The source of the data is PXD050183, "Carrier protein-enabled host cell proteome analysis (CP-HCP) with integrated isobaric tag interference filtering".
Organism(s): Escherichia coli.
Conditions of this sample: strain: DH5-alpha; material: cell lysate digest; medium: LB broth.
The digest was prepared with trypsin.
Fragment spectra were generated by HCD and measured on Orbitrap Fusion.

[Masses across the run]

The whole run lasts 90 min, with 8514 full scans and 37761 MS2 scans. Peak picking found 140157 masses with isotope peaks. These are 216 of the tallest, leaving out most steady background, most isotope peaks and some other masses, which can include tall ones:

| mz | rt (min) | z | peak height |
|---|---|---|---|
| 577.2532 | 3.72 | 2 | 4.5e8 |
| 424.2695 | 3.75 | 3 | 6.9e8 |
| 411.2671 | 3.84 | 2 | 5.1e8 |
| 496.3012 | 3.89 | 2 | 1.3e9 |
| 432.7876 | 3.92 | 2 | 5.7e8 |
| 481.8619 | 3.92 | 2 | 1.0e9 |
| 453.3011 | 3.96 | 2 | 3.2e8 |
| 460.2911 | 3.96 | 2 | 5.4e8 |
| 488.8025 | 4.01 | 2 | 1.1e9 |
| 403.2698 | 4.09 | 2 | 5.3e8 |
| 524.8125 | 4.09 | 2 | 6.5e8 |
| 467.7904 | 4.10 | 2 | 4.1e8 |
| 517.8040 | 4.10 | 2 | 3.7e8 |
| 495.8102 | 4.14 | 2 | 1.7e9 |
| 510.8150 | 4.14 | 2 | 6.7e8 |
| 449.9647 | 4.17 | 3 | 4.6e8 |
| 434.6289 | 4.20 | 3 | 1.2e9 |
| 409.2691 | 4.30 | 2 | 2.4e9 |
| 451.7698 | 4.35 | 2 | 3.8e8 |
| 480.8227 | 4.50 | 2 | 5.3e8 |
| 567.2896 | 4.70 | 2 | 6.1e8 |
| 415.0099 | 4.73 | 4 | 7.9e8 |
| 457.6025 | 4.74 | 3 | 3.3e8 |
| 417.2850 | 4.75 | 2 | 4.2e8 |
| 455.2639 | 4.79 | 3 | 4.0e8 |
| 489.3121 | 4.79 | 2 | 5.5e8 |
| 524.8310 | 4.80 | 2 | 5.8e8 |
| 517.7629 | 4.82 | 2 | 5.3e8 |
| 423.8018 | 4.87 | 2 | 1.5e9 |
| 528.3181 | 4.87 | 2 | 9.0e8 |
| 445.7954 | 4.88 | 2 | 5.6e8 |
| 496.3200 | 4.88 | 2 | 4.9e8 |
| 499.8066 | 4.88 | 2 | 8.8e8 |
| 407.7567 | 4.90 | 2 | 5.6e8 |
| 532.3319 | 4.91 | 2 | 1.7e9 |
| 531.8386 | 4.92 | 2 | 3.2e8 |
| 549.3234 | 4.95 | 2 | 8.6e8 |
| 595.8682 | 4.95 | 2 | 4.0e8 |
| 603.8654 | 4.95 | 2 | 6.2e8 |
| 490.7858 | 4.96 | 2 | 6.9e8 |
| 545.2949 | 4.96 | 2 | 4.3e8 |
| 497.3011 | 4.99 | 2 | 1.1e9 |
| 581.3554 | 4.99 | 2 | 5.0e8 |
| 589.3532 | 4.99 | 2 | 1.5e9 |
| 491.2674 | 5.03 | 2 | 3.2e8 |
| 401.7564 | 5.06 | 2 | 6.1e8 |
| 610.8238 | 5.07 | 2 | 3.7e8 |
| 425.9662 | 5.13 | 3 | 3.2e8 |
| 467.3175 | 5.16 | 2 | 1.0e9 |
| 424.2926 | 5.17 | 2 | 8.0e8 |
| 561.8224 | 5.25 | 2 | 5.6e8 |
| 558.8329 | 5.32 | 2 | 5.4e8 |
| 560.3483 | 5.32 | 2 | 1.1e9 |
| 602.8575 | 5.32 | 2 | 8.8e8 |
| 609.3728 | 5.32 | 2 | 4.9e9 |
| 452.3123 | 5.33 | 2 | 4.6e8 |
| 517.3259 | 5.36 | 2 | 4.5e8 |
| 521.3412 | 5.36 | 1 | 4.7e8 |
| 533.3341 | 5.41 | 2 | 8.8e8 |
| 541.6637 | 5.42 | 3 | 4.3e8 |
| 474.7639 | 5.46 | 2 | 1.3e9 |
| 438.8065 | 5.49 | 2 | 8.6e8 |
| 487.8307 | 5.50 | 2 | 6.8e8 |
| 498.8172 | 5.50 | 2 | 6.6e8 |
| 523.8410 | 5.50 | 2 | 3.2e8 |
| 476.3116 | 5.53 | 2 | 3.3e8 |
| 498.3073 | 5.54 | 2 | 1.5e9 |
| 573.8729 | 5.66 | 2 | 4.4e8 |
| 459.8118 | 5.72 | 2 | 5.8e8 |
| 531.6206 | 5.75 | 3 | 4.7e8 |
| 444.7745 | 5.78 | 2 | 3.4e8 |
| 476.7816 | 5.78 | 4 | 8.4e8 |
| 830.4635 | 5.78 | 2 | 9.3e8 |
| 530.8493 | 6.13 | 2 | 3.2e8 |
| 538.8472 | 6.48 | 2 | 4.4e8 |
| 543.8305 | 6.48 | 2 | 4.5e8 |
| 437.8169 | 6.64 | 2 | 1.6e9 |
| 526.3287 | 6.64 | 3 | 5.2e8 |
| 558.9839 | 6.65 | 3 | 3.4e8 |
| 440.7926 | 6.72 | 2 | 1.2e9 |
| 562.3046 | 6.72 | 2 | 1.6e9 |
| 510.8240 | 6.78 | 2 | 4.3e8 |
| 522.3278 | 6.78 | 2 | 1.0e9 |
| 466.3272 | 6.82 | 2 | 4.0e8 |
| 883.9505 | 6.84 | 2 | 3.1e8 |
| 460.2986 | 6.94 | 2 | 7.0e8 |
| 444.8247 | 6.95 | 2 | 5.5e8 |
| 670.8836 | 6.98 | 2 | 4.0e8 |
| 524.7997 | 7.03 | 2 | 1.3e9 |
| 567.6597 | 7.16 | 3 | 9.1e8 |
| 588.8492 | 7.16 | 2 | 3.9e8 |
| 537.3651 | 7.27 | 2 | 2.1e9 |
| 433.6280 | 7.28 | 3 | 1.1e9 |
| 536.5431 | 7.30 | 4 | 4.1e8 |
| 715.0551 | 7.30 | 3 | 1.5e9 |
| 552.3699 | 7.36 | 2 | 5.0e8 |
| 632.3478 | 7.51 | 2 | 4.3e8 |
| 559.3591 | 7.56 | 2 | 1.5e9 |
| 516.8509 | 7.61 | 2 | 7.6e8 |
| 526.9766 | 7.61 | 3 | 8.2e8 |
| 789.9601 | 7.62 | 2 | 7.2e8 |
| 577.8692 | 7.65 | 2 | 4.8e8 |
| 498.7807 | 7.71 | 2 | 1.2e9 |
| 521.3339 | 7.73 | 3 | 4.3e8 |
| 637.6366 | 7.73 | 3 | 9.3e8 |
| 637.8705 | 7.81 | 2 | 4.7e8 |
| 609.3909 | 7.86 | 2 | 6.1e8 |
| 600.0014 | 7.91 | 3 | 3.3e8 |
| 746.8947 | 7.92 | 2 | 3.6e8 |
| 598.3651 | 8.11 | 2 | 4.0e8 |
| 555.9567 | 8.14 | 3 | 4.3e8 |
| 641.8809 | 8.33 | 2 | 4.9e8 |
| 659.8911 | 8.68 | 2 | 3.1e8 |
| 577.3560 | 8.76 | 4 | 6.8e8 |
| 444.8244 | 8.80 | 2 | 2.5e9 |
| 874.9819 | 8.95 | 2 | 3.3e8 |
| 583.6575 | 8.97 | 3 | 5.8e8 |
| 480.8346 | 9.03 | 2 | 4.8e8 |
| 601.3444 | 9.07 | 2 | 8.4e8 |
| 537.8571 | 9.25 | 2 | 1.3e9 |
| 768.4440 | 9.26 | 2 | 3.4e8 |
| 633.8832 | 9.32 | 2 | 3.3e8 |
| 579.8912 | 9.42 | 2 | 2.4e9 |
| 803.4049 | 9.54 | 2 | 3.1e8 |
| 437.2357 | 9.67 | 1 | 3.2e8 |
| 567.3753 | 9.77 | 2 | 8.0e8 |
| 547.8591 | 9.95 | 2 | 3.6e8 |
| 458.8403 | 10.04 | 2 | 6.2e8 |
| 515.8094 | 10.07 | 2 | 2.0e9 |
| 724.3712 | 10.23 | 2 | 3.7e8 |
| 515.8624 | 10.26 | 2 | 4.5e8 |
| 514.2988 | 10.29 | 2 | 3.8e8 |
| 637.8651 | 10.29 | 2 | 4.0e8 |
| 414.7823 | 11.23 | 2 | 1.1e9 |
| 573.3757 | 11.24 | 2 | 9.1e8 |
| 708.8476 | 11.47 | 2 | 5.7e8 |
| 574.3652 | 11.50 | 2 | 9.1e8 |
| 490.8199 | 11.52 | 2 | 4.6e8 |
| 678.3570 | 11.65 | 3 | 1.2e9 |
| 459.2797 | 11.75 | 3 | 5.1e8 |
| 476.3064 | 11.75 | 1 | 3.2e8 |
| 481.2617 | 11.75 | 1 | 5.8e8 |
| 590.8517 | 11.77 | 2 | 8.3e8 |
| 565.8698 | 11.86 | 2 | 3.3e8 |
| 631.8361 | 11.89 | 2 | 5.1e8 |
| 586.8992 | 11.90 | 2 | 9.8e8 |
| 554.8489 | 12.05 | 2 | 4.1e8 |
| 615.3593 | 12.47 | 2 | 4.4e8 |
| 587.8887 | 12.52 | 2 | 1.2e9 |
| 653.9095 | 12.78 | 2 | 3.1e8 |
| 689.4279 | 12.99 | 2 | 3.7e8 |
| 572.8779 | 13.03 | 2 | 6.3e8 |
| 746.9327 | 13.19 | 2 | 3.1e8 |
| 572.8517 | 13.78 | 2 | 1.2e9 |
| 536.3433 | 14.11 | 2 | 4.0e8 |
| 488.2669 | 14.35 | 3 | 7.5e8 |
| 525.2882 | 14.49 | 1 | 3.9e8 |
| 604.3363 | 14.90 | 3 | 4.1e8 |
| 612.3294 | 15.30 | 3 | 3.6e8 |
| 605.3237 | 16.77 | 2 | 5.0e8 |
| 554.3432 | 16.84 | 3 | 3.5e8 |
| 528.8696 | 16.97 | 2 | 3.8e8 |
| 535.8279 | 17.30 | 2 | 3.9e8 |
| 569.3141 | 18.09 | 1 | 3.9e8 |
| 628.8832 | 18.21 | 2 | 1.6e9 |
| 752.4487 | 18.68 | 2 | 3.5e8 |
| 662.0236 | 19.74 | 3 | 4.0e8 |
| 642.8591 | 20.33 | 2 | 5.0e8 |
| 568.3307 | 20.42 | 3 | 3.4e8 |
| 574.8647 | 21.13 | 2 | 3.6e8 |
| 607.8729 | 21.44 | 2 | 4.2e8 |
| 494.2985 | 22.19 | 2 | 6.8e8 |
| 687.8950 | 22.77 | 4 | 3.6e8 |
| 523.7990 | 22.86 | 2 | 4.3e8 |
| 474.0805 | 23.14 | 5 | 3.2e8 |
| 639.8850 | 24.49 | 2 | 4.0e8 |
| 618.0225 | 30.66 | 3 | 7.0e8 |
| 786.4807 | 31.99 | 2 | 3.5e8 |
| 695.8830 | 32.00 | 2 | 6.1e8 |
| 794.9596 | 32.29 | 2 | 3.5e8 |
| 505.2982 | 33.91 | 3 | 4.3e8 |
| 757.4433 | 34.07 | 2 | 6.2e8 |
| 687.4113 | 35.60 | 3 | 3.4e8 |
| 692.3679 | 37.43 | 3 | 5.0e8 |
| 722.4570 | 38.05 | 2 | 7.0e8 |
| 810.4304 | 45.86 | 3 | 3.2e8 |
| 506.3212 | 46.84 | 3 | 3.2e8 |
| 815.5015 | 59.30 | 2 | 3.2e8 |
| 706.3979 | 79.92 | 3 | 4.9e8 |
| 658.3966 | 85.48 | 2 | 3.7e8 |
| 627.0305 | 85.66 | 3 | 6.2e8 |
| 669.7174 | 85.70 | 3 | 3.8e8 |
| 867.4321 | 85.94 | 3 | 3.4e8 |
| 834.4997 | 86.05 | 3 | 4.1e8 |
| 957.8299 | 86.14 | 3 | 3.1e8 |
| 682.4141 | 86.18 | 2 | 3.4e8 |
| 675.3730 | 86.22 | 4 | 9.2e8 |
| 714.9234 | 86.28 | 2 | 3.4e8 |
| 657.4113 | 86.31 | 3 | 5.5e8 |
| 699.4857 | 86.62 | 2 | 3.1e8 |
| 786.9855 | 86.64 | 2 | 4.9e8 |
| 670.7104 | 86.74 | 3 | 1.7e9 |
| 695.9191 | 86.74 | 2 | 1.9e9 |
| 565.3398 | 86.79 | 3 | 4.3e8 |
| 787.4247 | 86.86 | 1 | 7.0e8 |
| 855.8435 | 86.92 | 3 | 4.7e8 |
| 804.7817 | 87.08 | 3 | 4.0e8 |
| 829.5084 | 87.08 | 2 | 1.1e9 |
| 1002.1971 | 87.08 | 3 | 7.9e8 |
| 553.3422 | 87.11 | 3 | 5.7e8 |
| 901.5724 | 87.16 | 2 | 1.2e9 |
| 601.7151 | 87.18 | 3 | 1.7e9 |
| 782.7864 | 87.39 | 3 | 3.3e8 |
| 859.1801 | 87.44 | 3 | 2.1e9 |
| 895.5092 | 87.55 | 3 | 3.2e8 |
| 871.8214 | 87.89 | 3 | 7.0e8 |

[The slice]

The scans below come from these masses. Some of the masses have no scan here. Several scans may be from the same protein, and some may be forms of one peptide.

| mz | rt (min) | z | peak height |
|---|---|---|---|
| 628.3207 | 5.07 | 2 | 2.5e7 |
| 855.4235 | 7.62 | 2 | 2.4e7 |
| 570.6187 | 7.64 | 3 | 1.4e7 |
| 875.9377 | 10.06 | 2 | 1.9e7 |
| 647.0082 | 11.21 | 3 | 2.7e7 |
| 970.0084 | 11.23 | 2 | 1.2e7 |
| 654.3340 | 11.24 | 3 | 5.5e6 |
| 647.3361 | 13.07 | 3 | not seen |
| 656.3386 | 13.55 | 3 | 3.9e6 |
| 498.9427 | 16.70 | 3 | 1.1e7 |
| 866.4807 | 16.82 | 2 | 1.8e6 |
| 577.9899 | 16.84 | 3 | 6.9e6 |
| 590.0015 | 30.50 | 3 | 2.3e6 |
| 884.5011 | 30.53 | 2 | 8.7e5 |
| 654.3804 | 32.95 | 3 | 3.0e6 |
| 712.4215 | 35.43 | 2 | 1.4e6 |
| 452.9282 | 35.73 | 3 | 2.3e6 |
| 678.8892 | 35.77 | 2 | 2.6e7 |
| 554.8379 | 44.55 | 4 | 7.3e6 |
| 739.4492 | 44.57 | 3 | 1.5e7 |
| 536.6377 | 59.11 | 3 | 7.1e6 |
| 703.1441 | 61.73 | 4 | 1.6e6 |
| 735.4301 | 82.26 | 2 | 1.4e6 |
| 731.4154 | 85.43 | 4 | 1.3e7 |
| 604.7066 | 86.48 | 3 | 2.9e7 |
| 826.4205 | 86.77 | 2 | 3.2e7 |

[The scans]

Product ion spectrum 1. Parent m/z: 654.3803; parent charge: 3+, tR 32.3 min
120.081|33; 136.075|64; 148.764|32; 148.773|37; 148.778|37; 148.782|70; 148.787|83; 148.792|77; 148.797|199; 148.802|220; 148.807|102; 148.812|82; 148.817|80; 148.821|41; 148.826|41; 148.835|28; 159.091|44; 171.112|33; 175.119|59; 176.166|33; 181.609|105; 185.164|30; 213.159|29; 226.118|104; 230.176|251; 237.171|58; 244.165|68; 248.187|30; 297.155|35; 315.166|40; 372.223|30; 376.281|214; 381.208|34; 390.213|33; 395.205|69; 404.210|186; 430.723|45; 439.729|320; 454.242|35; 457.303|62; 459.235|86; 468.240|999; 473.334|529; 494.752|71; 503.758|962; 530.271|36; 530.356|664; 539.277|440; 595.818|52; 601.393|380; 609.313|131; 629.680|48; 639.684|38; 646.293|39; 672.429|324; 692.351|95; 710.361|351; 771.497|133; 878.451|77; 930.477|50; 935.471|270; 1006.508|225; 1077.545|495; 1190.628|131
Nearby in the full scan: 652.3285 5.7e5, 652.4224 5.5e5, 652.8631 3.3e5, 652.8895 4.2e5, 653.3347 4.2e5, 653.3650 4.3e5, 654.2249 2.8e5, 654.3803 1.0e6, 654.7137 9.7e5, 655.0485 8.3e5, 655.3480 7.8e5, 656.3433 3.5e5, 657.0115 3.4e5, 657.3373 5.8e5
Annotated peaks: y1 376.281; y2 473.334; y2²⁺ 237.171; y3 530.356; y4 601.393; y5 672.429; y6 771.497; b3 609.313; b4 710.361; b6 878.451; b7 935.471; b8 1006.508; b9 1077.545; b10 1190.628; b4-H2O 692.351; int VA 171.112; int LV-CO 185.164; int LV 213.159; int PAG 226.118; imm Y 136.075
First choice: [TMT6plex]-YTDTPAGAALVAAGPK[TMT6plex], probability 0.99
Protein: Phosphoenolpyruvate carboxykinase (ATP) (pckA, Q8X733)

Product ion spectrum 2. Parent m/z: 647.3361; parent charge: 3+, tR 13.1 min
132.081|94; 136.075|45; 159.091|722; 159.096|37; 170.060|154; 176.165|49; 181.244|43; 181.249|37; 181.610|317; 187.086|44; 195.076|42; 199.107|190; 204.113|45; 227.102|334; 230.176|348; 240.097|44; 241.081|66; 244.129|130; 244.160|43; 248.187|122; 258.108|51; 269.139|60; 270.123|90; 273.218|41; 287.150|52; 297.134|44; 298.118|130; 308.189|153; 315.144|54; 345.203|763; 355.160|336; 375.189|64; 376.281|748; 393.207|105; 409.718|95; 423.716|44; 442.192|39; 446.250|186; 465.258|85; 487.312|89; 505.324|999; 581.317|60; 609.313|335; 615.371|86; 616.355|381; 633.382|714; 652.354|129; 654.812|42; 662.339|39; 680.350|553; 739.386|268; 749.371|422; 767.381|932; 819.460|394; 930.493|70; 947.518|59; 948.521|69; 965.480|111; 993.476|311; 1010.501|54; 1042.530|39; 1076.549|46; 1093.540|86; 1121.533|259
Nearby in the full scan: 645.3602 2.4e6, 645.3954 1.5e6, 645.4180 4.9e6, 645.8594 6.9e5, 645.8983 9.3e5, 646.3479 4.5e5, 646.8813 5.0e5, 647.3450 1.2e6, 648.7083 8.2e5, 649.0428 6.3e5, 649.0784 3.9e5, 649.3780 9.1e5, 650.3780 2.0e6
Annotated peaks: y1 376.281; y2 505.324; y3 633.382; y4 819.460; y5 947.518; y6 1076.549; b1 345.203; b2 446.250; b3 609.313; b4 680.350; b5 767.381; b7 993.476; b8 1121.533; y2-H2O 487.312; y2-H2O²⁺ 244.160; y3-H2O 615.371; y3-NH3 616.355; y3-H2O²⁺ 308.189; y5-NH3 930.493; y5-H2O²⁺ 465.258; b4-H2O 662.339; b5-H2O 749.371; a3 581.317; a4 652.354; a5 739.386; a7 965.480; a8 1093.540; int PE-CO 199.107; int PE 227.102; int EQ-H2O 240.097; int EQ 258.108; int PEQ 355.160; imm Y 136.075; imm W 159.091; y5+i 948.521
First choice: [TMT6plex]-N[Deamidated]TYASPEQWQEK[TMT6plex], probability 0.99
Protein: Phosphoenolpyruvate carboxykinase (ATP) (pckA, Q8X733)

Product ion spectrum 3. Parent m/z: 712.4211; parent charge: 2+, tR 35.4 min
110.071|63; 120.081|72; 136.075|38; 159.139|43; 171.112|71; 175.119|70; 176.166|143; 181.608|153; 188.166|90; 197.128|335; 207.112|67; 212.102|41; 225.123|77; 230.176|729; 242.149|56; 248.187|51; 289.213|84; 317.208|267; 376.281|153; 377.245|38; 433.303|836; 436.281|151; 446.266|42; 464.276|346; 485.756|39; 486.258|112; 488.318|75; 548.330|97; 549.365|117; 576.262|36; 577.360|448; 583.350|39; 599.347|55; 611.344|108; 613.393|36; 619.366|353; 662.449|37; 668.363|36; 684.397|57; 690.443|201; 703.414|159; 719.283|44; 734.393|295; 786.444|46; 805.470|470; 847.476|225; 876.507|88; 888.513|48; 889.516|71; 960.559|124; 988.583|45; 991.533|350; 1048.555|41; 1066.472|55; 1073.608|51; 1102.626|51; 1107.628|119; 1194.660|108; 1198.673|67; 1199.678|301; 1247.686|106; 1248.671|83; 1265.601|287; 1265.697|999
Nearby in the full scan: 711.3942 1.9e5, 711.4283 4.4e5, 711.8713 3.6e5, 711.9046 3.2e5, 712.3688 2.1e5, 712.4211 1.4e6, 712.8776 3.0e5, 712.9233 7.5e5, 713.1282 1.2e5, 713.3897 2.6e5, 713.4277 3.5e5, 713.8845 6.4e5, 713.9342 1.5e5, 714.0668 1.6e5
Annotated peaks: y1 376.281; y2 433.303; y3 548.330; y4 619.366; y5 734.393; y6 847.476; y7 960.559; y8 1107.628; b1 317.208; b2 464.276; b3 577.360; b4 690.443; b5 805.470; b6 876.507; b7 991.533; b8 1048.555; b2-H2O 446.266; a1 289.213; a2 436.281; a3 549.365; a4 662.449; precursor-H2O²⁺ 703.414; imm F 120.081
First choice: [TMT6plex]-SFLIDADGK[TMT6plex], probability 0.99
Protein: Putative peroxiredoxin bcp (bcp, P0AE54)

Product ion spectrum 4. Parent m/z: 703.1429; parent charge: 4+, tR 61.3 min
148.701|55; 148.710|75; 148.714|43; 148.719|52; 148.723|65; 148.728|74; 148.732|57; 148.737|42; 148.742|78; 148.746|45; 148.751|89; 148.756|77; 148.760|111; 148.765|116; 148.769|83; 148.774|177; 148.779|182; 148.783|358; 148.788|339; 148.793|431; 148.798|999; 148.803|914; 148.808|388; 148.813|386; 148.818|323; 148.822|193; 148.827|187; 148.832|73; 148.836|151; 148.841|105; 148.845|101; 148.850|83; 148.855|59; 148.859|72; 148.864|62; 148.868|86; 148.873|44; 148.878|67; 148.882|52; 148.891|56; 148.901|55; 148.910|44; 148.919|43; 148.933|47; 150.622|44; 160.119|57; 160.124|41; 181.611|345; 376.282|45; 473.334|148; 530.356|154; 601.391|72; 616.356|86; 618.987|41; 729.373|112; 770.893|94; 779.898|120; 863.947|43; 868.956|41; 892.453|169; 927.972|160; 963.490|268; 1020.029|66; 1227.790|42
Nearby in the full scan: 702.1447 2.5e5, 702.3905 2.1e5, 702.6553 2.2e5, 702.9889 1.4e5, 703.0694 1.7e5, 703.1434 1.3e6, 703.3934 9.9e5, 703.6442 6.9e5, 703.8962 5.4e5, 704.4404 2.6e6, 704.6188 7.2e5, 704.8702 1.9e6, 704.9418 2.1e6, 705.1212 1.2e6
Relative to scan 1, this peptide measures about 848.42 Da heavier. Shared peaks include that scan's y1, y2, y3 and y4.
Annotated peaks: y1 376.282; y2 473.334; y3 530.356; y4 601.391; b8²⁺ 729.373; b9²⁺ 779.898; b11²⁺ 863.947; b12²⁺ 892.453; b13²⁺ 927.972; b14²⁺ 963.490; b15²⁺ 1020.029; b9-H2O²⁺ 770.893
First choice: [TMT6plex]-DNFDK[TMT6plex]YTDTPAGAALVAAGPK[TMT6plex], probability 0.99
Protein: Phosphoenolpyruvate carboxykinase (ATP) (pckA, Q8X733)

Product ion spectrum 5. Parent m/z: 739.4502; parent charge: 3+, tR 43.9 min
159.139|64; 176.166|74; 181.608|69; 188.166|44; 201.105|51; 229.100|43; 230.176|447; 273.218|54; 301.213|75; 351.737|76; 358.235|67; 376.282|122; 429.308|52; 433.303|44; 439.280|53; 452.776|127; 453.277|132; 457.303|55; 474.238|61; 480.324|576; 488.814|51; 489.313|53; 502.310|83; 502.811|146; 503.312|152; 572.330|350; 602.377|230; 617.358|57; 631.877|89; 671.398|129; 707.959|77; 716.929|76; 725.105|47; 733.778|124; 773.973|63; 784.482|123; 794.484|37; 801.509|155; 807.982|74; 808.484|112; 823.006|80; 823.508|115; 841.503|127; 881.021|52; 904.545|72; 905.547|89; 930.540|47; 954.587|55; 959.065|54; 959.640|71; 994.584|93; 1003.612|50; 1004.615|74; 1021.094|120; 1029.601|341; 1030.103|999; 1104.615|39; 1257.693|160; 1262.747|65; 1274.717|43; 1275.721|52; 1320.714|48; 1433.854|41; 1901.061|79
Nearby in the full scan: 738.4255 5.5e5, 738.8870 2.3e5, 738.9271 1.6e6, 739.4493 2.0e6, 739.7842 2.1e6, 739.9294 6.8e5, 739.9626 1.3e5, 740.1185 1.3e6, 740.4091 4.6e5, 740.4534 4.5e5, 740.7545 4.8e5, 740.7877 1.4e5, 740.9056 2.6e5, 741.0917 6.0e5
Annotated peaks: y1 376.282; y3 602.377; y4 959.640; y4²⁺ 480.324; y7 1262.747; y7²⁺ 631.877; y9²⁺ 716.929; y11²⁺ 823.006; b1 301.213; b2 358.235; b3 457.303; b4 572.330; b5 671.398; b6 784.482; b7 841.503; b8 954.587; b11 1257.693; b12²⁺ 807.982; b7-H2O 823.508; a1 273.218; a3 429.308; precursor-NH3³⁺ 733.778; b12²⁺+i 808.484
First choice: [TMT6plex]-AGVDVLGISTDK[TMT6plex]PEK[TMT6plex], probability 0.99
Protein: Putative peroxiredoxin bcp (bcp, P0AE54)

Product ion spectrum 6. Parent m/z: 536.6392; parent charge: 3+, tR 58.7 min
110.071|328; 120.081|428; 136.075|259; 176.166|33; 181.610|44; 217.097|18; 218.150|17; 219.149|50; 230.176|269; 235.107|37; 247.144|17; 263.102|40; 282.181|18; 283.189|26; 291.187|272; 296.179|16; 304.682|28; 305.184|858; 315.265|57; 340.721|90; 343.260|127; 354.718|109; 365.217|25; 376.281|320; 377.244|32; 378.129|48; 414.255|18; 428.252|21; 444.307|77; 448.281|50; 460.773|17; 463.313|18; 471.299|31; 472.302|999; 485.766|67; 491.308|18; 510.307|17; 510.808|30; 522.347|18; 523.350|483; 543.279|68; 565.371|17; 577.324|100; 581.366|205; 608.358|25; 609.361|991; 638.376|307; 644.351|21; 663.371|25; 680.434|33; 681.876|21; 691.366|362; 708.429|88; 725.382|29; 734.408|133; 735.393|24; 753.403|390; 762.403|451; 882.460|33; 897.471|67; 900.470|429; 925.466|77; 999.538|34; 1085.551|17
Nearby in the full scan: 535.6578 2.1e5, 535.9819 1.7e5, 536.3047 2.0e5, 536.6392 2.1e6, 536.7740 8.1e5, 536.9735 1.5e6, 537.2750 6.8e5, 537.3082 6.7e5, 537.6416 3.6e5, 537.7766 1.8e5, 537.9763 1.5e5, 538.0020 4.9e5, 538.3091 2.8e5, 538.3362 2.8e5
Annotated peaks: y1 376.281; y2 523.350; y3 638.376; y4 753.403; y5 900.470; y6 999.538; b1 343.260; b2 472.302; b3 609.361; b3²⁺ 305.184; b4 708.429; b4²⁺ 354.718; b5²⁺ 428.252; b6²⁺ 485.766; b7 1085.551; b7²⁺ 543.279; y4-H2O 735.393; y5-H2O 882.460; b3-H2O²⁺ 296.179; a1 315.265; a2 444.307; a3 581.366; a4 680.434; int VF-CO 219.149; int FD-CO 235.107; int VF 247.144; int FD 263.102; imm H 110.071; imm F 120.081
First choice: [TMT6plex]-IEHVFDDFK[TMT6plex], probability 0.99
Protein: Putative peroxiredoxin bcp (bcp, P0AE54)

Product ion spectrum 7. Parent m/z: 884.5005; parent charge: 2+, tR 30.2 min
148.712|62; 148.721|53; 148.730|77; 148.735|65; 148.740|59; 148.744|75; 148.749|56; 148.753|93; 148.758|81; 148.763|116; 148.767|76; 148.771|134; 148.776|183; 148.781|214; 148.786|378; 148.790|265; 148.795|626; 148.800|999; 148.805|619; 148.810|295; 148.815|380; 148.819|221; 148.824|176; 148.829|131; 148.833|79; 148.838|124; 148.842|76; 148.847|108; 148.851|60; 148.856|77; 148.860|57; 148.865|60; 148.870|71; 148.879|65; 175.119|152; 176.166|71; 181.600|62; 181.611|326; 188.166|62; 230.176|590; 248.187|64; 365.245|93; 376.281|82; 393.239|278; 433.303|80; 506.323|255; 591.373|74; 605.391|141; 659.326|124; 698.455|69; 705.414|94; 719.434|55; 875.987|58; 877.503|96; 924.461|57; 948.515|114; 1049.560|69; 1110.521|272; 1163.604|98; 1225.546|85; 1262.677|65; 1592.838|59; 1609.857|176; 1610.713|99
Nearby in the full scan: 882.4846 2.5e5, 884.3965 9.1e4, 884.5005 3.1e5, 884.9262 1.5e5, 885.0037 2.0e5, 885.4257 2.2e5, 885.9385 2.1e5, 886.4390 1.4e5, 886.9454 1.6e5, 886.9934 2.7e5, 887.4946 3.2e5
Annotated peaks: y1 376.281; y2 433.303; y4 591.373; y5 705.414; y7 948.515; y8 1049.560; y9 1163.604; y10 1262.677; b1 393.239; b2 506.323; b3 605.391; b4 719.434; b6 877.503; a1 365.245; precursor-NH3²⁺ 875.987
First choice: [TMT6plex]-YLVNTGWNGTGK[TMT6plex], probability 0.99
Protein: Phosphoenolpyruvate carboxykinase (ATP) (pckA, Q8X733)

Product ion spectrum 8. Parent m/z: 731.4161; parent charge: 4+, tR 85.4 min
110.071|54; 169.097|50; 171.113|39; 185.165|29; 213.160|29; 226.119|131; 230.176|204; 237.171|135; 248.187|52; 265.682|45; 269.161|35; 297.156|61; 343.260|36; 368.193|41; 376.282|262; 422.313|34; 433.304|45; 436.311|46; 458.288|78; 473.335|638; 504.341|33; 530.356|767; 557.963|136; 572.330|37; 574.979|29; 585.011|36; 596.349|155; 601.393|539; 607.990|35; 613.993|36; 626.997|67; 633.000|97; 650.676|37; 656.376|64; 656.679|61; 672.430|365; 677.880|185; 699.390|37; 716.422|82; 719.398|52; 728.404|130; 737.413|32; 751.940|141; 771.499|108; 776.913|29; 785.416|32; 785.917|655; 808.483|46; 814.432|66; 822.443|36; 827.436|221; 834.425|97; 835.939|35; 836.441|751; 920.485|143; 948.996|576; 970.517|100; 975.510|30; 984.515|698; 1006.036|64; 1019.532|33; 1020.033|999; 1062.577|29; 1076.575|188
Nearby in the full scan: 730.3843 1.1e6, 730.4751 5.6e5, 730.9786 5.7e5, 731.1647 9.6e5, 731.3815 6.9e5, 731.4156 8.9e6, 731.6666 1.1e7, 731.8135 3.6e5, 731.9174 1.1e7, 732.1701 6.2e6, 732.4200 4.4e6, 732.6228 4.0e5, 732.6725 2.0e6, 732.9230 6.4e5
Compared with scan 4, the neutral mass is about 113.09 Da heavier. Shared peaks include scan 4's y1, y2, y3 and y4. Moved by the same mass, divided by the ion's charge: that scan's b8²⁺ to 785.917 (b9²⁺ here), b9²⁺ to 836.441 (b10²⁺ here), b11²⁺ to 920.485 (b12²⁺ here), b12²⁺ to 948.996 (b13²⁺ here), b13²⁺ to 984.515 (b14²⁺ here).
Annotated peaks: y1 376.282; y2 473.335; y2²⁺ 237.171; y3 530.356; y3²⁺ 265.682; y4 601.393; y5 672.430; y6 771.499; b1 343.260; b2 458.288; b3 572.330; b4 719.398; b5 834.425; b6²⁺ 596.349; b7²⁺ 677.880; b8²⁺ 728.404; b9²⁺ 785.917; b10²⁺ 836.441; b12²⁺ 920.485; b13²⁺ 948.996; b14²⁺ 984.515; b15²⁺ 1020.033; b16²⁺ 1076.575; b9-H2O²⁺ 776.913; b10-H2O²⁺ 827.436; b14-H2O²⁺ 975.510; int PA 169.097; int VA 171.113; int LV-CO 185.165; int LV 213.160; int PAG 226.119; int PAGA 297.156; int DK[TMT6plex]YT 737.413
First choice: [TMT6plex]-IDNFDK[TMT6plex]YTDTPAGAALVAAGPK[TMT6plex], probability 0.99
Protein: Phosphoenolpyruvate carboxykinase (ATP) (pckA, Q8X733)

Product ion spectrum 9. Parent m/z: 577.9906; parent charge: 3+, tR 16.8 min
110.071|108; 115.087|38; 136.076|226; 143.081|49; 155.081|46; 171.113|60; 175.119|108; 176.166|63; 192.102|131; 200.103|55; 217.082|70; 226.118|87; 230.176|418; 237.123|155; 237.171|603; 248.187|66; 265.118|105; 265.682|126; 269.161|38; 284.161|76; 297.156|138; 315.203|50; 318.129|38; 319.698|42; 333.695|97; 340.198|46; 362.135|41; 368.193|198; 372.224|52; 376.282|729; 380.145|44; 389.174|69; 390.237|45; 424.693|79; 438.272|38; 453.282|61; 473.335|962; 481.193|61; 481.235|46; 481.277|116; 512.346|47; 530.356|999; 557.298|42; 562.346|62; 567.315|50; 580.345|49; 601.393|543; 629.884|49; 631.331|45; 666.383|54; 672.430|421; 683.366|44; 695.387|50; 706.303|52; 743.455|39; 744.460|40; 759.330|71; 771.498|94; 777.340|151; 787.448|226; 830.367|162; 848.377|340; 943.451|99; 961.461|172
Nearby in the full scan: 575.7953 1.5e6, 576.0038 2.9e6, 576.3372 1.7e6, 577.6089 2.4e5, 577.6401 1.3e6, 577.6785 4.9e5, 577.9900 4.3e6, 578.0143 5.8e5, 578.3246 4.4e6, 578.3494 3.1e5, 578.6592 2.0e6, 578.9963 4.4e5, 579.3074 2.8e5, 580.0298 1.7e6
Relative to scan 1, the neutral mass is about 229.17 Da lighter. The peaks in common include that scan's y1, y2, y2²⁺, y3, y4, y5 and y6. Shifted by that mass: scan 1's b3 to 380.145, b4 to 481.193, b7 to 706.303, b8 to 777.340, b9 to 848.377.
Annotated peaks: y1 376.282; y2 473.335; y2²⁺ 237.171; y3 530.356; y3²⁺ 265.682; y4 601.393; y5 672.430; y6 771.498; b2 265.118; b3 380.145; b4 481.193; b7 706.303; b8 777.340; b9 848.377; b10 961.461; y3-H2O 512.346; b3-H2O 362.135; b8-H2O 759.330; b9-H2O 830.367; b10-H2O 943.451; a2 237.123; int AA-CO 115.087; int AA 143.081; int GP 155.081; int VA 171.113; int AGA 200.103; int TD 217.082; int PAG 226.118; int PAGA 297.156; int TDT 318.129; int PAGAA 368.193; int PAGAAL 481.277; imm Y 136.076
First choice: YTDTPAGAALVAAGPK[TMT6plex], probability 0.99
Protein: Phosphoenolpyruvate carboxykinase (ATP) (pckA, Q8X733)

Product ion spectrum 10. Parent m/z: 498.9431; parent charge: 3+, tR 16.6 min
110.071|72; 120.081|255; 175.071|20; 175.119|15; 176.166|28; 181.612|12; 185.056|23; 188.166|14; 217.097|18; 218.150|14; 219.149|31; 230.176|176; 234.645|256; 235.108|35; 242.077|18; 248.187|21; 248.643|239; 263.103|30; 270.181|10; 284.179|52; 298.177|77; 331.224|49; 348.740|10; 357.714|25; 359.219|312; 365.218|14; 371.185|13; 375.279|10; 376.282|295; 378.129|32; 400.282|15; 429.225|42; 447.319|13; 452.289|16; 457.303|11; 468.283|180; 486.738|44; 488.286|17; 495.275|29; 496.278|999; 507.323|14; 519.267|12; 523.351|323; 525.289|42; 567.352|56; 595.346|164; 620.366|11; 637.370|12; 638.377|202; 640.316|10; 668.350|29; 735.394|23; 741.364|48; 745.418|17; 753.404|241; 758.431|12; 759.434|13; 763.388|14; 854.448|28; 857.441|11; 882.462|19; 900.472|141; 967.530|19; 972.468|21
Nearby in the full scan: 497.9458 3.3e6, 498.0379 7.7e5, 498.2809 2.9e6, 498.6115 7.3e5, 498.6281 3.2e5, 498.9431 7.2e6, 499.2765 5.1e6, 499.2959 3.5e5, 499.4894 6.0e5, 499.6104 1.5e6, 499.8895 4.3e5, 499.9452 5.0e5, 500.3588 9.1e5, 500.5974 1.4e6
Against scan 6, this peptide measures about 113.09 Da lighter. Shared peaks include that scan's y1, y2, y3, y4 and y5. Moved by the same mass, divided by the ion's charge: that scan's b2 to 359.219 (b1 here), b3 to 496.278 (b2 here), b3²⁺ to 248.643 (b2²⁺ here), b4 to 595.346 (b3 here), b4²⁺ to 298.177 (b3²⁺ here).
Annotated peaks: y1 376.282; y2 523.351; y3 638.377; y4 753.404; y5 900.472; b1 359.219; b2 496.278; b2²⁺ 248.643; b3 595.346; b3²⁺ 298.177; b5 857.441; b5²⁺ 429.225; b6 972.468; b6²⁺ 486.738; y3-H2O 620.366; y4-H2O 735.394; y5-H2O 882.462; a1 331.224; a2 468.283; a3 567.352; imm H 110.071; imm F 120.081
First choice: [TMT6plex]-EHVFDDFK[TMT6plex], probability 0.99
Protein: Putative peroxiredoxin bcp (bcp, P0AE54)

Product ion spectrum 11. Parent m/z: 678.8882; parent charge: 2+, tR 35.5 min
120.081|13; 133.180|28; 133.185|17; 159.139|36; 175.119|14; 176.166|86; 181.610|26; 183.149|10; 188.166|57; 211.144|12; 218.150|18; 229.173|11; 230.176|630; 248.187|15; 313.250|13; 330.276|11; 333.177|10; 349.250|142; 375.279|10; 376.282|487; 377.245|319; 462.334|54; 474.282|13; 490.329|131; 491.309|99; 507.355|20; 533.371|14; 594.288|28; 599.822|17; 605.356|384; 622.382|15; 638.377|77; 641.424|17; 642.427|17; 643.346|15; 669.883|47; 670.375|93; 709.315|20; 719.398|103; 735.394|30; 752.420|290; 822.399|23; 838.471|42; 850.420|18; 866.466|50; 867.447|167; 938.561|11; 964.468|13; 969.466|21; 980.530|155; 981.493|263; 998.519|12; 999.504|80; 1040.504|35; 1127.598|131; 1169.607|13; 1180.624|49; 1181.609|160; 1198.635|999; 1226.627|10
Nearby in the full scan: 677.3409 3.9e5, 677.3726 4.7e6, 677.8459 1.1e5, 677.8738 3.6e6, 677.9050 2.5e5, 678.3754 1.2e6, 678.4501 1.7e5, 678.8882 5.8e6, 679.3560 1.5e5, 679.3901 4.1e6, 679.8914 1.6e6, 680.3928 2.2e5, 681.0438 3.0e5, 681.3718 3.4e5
Annotated peaks: y1 376.282; y2 491.309; y3 638.377; y4 752.420; y5 867.447; y6 980.530; b1 377.245; b2 490.329; b3 605.356; b4 719.398; b5 866.466; b6 981.493; y2-NH3 474.282; y4-NH3 735.394; y5-NH3 850.420; b6-NH3 964.468; a1 349.250; a2 462.334; a5 838.471; precursor-H2O²⁺ 669.883; precursor-NH3²⁺ 670.375; imm F 120.081
First choice: [TMT6plex]-FIDNFDK[TMT6plex], probability 0.99
Protein: Phosphoenolpyruvate carboxykinase (ATP) (pckA, Q8X733)

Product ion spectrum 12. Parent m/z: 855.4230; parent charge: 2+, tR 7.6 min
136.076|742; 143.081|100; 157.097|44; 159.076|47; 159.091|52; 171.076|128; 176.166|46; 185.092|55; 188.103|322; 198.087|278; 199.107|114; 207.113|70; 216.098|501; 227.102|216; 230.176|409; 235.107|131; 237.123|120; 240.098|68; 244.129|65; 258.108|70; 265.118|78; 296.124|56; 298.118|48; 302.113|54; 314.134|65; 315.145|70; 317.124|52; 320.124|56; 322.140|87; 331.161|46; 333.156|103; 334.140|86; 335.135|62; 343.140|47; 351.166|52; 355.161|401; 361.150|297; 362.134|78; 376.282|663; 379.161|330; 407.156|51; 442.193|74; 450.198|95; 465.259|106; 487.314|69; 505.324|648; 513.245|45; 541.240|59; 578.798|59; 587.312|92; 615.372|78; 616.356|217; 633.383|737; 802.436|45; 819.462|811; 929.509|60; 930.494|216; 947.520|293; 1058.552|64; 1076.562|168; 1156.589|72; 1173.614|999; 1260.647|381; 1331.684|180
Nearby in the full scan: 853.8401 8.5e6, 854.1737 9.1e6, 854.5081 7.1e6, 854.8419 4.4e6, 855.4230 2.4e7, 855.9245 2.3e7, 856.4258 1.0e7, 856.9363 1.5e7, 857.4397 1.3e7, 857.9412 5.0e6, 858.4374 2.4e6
Compared with scan 2, the neutral mass is about 230.16 Da lighter. Shared peaks include scan 2's y1, y2, y3, y4, y5 and y6. Shifted by that mass: that scan's b2 to 216.098, b3 to 379.161, b4 to 450.198.
Annotated peaks: y1 376.282; y2 505.324; y3 633.383; y4 819.462; y5 947.520; y6 1076.562; y7 1173.614; y7²⁺ 587.312; y8 1260.647; y9 1331.684; b2 216.098; b3 379.161; b4 450.198; y2-H2O 487.314; y3-H2O 615.372; y3-NH3 616.356; y4-NH3 802.436; y5-H2O 929.509; y5-NH3 930.494; y6-H2O 1058.552; y7-NH3 1156.589; y7-NH3²⁺ 578.798; b2-H2O 198.087; b3-H2O 361.150; b3-NH3 362.134; a2 188.103; a3 351.166; int SP-CO 157.097; int AS 159.076; int SP 185.092; int PE-CO 199.107; int YA-CO 207.113; int PE 227.102; int YA 235.107; int TY-CO 237.123; int EQ-H2O 240.098; int EQ 258.108; int TY 265.118; int SPE-H2O 296.124; int SPE 314.134; int QW 315.145; int YAS 322.140; int PEQ 355.161; int SPEQ 442.193; int PEQW 541.240; imm Y 136.076; imm W 159.091
First choice: NTYASPEQWQEK[TMT6plex], probability 0.99
Protein: Phosphoenolpyruvate carboxykinase (ATP) (pckA, Q8X733)

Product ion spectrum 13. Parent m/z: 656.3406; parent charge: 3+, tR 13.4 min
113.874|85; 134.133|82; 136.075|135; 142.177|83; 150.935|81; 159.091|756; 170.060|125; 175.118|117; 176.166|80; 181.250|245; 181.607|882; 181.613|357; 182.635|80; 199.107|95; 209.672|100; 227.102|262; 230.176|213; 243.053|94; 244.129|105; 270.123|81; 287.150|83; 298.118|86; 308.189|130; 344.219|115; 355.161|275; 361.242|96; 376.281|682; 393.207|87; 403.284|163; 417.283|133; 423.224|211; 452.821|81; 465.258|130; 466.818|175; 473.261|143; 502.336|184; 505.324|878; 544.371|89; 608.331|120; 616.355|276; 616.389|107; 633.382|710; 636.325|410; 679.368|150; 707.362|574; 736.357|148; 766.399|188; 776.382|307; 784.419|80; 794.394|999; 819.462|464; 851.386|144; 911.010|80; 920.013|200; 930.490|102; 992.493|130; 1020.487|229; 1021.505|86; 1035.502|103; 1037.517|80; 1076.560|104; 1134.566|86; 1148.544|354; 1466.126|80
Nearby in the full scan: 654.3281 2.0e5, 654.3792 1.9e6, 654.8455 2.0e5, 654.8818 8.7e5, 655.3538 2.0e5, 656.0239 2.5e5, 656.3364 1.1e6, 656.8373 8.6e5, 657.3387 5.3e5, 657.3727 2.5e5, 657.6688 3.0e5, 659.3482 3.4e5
Relative to scan 12, this peptide measures about 257.17 Da heavier. Recurring here: that scan's y1, y2, y3, y4 and y6. Shifted by that mass: scan 12's b2 to 473.261, b3 to 636.325, b4 to 707.362.
Annotated peaks: y1 376.281; y2 505.324; y3 633.382; y4 819.462; y6 1076.560; b1 344.219; b2 473.261; b3 636.325; b4 707.362; b5 794.394; b7 1020.487; b8 1148.544; y3-NH3 616.355; y3-H2O²⁺ 308.189; y5-NH3 930.490; y5-H2O²⁺ 465.258; b5-H2O 776.382; a3 608.331; a4 679.368; a5 766.399; a7 992.493; int PE 227.102; imm Y 136.075; imm W 159.091
First choice: [TMT6plex]-NT[Formyl]YASPEQWQEK[TMT6plex], probability 0.90
Protein: Phosphoenolpyruvate carboxykinase (ATP) (pckA, Q8X733)

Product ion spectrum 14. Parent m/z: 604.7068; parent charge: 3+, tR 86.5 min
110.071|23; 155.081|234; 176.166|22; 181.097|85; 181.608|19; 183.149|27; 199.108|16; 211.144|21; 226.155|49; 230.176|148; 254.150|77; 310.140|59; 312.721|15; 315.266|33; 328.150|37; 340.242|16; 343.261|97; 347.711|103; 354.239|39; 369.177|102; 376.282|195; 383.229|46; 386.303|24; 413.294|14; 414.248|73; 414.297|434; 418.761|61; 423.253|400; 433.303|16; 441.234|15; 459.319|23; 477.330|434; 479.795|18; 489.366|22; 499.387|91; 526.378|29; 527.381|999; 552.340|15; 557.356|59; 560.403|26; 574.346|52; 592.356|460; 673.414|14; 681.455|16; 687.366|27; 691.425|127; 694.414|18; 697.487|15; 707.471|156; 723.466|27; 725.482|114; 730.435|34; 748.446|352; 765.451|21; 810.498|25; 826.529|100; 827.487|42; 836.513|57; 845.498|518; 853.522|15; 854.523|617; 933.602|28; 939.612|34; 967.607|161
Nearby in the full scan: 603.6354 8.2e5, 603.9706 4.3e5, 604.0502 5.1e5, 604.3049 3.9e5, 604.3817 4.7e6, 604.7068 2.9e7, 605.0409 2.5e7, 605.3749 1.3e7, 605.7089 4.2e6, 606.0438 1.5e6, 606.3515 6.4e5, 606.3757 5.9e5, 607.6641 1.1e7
Annotated peaks: y1 376.282; y2 477.330; y3 592.356; y4 691.425; y5 748.446; y6 845.498; y6²⁺ 423.253; y7²⁺ 479.795; b1 343.261; b2 414.297; b3 527.381; b5 725.482; b6 854.523; b7 967.607; y2-H2O 459.319; y3-H2O 574.346; y4-H2O 673.414; y5-H2O 730.435; y6-H2O 827.487; y6-H2O²⁺ 414.248; b5-H2O 707.471; b6-H2O 836.513; a1 315.266; a2 386.303; a3 499.387; a5 697.487; a6 826.529; a7 939.612; int PG 155.081; int PT-H2O 181.097; int IP-CO 183.149; int PT 199.108; int IP 211.144; int PGV 254.150; int PTE-H2O 310.140; int PTE 328.150; int PGVD 369.177; int AIPT 383.229; int IPTE 441.234
First choice: [TMT6plex]-LAIPTELPGVDTK[TMT6plex], probability 0.99
Protein: Phosphoenolpyruvate carboxykinase (ATP) (pckA, Q8X733)

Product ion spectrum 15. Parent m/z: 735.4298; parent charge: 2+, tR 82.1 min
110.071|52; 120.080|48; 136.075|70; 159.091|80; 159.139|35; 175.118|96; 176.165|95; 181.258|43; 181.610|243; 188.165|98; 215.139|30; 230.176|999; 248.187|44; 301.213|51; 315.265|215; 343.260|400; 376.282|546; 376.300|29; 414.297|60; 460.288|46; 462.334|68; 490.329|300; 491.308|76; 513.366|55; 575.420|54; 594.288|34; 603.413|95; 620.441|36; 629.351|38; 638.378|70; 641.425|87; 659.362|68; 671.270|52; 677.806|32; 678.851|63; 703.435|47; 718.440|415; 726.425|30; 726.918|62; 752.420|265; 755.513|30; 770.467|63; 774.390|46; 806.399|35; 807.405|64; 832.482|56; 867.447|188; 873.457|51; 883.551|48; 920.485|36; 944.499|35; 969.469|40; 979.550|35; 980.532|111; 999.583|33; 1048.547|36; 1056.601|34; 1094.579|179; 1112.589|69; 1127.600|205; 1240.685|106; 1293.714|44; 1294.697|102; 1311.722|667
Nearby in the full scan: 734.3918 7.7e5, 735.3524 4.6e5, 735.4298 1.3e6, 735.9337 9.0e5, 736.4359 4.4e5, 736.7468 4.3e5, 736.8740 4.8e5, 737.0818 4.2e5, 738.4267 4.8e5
Compared with scan 11, the neutral mass is about 113.08 Da heavier. Recurring here: that scan's y1, y2, y3, y4, y5 and y6. Shifted by that mass: that scan's b1 to 490.329 (b2 here), b2 to 603.413 (b3 here), b3 to 718.440 (b4 here), b4 to 832.482 (b5 here), b5 to 979.550 (b6 here).
Annotated peaks: y1 376.282; y2 491.308; y3 638.378; y4 752.420; y5 867.447; y6 980.532; y7 1127.600; b1 343.260; b2 490.329; b3 603.413; b4 718.440; b5 832.482; b6 979.550; b7 1094.579; a1 315.265; a2 462.334; a3 575.420; precursor-H2O²⁺ 726.425; precursor-NH3²⁺ 726.918; imm F 120.080
First choice: [TMT6plex]-LFIDNFDK[TMT6plex], probability 0.99
Protein: Phosphoenolpyruvate carboxykinase (ATP) (pckA, Q8X733)

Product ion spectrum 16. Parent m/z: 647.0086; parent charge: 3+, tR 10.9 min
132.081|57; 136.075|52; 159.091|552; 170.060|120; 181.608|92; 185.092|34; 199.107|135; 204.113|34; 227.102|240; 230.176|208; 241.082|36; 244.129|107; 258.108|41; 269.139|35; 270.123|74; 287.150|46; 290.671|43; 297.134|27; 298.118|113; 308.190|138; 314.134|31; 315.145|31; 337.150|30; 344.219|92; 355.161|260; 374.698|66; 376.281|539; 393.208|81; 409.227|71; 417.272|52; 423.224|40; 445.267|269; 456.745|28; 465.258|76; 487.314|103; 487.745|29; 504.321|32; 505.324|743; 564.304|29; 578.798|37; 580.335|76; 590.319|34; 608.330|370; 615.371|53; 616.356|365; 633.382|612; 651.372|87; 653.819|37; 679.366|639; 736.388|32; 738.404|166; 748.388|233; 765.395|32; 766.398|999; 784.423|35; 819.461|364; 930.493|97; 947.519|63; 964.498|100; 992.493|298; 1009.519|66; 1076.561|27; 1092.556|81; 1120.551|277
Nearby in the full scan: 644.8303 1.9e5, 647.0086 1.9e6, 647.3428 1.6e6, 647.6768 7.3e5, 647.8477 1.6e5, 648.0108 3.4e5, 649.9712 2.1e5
Compared with scan 12, this peptide measures about 229.17 Da heavier. Recurring here: scan 12's y1, y2, y3, y4, y5 and y6. Moved by the same mass: that scan's b2 to 445.267, b3 to 608.330, b4 to 679.366.
Annotated peaks: y1 376.281; y2 505.324; y3 633.382; y4 819.461; y5 947.519; y6 1076.561; b1 344.219; b2 445.267; b3 608.330; b4 679.366; b5 766.398; b7 992.493; b8 1120.551; y2-H2O 487.314; y3-H2O 615.371; y3-NH3 616.356; y3-H2O²⁺ 308.190; y5-NH3 930.493; y5-H2O²⁺ 465.258; y7-NH3²⁺ 578.798; b3-H2O 590.319; b5-H2O 748.388; a2 417.272; a3 580.335; a4 651.372; a5 738.404; a7 964.498; a8 1092.556; int SP 185.092; int PE-CO 199.107; int PE 227.102; int EQ 258.108; int SPE 314.134; int PEQ-H2O 337.150; int PEQ 355.161; imm Y 136.075; imm W 159.091
First choice: [TMT6plex]-NTYASPEQWQEK[TMT6plex], probability 0.99
Protein: Phosphoenolpyruvate carboxykinase (ATP) (pckA, Q8X733)

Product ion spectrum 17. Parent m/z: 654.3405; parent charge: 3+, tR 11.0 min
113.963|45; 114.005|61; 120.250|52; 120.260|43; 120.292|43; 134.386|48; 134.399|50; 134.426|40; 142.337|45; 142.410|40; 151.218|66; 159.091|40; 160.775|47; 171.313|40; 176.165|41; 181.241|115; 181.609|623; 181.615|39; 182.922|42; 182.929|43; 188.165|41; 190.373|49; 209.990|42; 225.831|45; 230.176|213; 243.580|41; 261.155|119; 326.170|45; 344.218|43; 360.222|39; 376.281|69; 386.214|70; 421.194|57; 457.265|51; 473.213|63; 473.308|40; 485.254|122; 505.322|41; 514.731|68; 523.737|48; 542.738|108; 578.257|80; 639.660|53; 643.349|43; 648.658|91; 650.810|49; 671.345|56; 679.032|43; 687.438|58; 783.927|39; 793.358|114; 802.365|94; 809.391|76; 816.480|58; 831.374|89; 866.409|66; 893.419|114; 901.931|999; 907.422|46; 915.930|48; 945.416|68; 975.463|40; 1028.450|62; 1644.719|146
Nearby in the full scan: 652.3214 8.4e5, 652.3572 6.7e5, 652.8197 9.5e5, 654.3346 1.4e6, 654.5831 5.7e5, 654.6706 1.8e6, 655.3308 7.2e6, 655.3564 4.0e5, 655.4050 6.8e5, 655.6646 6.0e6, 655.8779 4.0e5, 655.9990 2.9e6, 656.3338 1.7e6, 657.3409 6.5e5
Annotated peaks: nothing assigned
First choice: none found

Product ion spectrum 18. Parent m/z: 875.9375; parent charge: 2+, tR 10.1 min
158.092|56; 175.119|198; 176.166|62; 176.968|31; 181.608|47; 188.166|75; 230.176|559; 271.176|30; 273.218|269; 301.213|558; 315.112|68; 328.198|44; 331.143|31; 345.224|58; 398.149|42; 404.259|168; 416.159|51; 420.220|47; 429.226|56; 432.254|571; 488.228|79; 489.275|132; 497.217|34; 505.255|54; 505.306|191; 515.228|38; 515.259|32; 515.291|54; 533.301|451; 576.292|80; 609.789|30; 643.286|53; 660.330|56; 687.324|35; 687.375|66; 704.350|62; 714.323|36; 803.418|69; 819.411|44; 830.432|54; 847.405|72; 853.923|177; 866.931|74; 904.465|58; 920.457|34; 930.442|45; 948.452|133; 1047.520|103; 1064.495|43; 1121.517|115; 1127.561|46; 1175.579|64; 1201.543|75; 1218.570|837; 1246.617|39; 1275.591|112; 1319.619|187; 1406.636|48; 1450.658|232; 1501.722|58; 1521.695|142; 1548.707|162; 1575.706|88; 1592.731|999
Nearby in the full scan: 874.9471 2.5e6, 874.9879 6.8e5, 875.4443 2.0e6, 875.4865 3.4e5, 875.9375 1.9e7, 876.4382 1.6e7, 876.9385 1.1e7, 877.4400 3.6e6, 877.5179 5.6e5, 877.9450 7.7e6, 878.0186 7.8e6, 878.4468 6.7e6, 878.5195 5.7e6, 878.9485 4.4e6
Annotated peaks: y1 175.119; y3 345.224; y4 505.255; y5 576.292; y6 704.350; y7 803.418; y8 904.465; y9 1064.495; y10 1121.517; y11 1218.570; y11²⁺ 609.789; y12 1319.619; y13 1450.658; b5 687.375; b6 847.405; b7 948.452; b8 1047.520; b9 1175.579; b10 1246.617; b11 1406.636; y1-NH3 158.092; y2-NH3 271.176; y3-NH3 328.198; y4-NH3 488.228; y6-NH3 687.324; y11-NH3 1201.543; b7-H2O 930.442; a7 920.457; precursor-H2O²⁺ 866.931; int PGC[Carbamidomethyl] 315.112; int C[Carbamidomethyl]GL 331.143; int TPGC[Carbamidomethyl] 416.159; int PGC[Carbamidomethyl]TV 515.228; int PGC[Carbamidomethyl]TVQ 643.286
First choice: [TMT6plex]-AMTPGC[Carbamidomethyl]TVQAC[Carbamidomethyl]GLR, probability 0.99
Protein: Putative peroxiredoxin bcp (bcp, P0AE54)

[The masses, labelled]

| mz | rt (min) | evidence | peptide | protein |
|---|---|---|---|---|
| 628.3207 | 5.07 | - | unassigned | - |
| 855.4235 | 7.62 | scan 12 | NTYASPEQWQEK[TMT6plex] | pckA |
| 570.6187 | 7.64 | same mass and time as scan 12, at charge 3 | NTYASPEQWQEK[TMT6plex] | pckA |
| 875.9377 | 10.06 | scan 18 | [TMT6plex]-AMTPGC[Carbamidomethyl]TVQAC[Carbamidomethyl]GLR | bcp |
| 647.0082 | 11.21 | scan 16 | [TMT6plex]-NTYASPEQWQEK[TMT6plex] | pckA |
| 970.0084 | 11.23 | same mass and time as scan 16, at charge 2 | [TMT6plex]-NTYASPEQWQEK[TMT6plex] | pckA |
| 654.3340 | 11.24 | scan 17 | unassigned | - |
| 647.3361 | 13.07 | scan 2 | [TMT6plex]-N[Deamidated]TYASPEQWQEK[TMT6plex] | pckA |
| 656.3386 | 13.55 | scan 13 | [TMT6plex]-NT[Formyl]YASPEQWQEK[TMT6plex] | pckA |
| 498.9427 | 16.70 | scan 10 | [TMT6plex]-EHVFDDFK[TMT6plex] | bcp |
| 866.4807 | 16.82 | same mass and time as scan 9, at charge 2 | YTDTPAGAALVAAGPK[TMT6plex] | pckA |
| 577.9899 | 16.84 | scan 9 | YTDTPAGAALVAAGPK[TMT6plex] | pckA |
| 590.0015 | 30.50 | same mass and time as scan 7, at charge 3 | [TMT6plex]-YLVNTGWNGTGK[TMT6plex] | pckA |
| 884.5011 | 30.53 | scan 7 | [TMT6plex]-YLVNTGWNGTGK[TMT6plex] | pckA |
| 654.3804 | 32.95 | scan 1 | [TMT6plex]-YTDTPAGAALVAAGPK[TMT6plex] | pckA |
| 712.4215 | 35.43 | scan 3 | [TMT6plex]-SFLIDADGK[TMT6plex] | bcp |
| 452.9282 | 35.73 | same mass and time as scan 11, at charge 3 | [TMT6plex]-FIDNFDK[TMT6plex] | pckA |
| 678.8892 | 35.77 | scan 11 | [TMT6plex]-FIDNFDK[TMT6plex] | pckA |
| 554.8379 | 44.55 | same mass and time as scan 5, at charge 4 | [TMT6plex]-AGVDVLGISTDK[TMT6plex]PEK[TMT6plex] | bcp |
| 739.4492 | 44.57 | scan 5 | [TMT6plex]-AGVDVLGISTDK[TMT6plex]PEK[TMT6plex] | bcp |
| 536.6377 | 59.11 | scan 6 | [TMT6plex]-IEHVFDDFK[TMT6plex] | bcp |
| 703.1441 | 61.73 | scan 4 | [TMT6plex]-DNFDK[TMT6plex]YTDTPAGAALVAAGPK[TMT6plex] | pckA |
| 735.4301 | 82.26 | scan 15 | [TMT6plex]-LFIDNFDK[TMT6plex] | pckA |
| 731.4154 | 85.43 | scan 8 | [TMT6plex]-IDNFDK[TMT6plex]YTDTPAGAALVAAGPK[TMT6plex] | pckA |
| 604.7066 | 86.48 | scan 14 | [TMT6plex]-LAIPTELPGVDTK[TMT6plex] | pckA |
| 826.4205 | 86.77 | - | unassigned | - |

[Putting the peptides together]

- Scans 1, 2, 4, 7, 8, 9, 11, 12, 13, 14, 15 and 16: 8 peptides of Phosphoenolpyruvate carboxykinase (ATP) (pckA, Q8X733). These scans cover residues 437-448, 480-492, 498-509 and 516-539 of its 540 residues.
- Scans 3, 5, 6, 10 and 18: 5 peptides of Putative peroxiredoxin bcp (bcp, P0AE54). These scans cover residues 41-54, 63-77 and 123-140 of its 156 residues.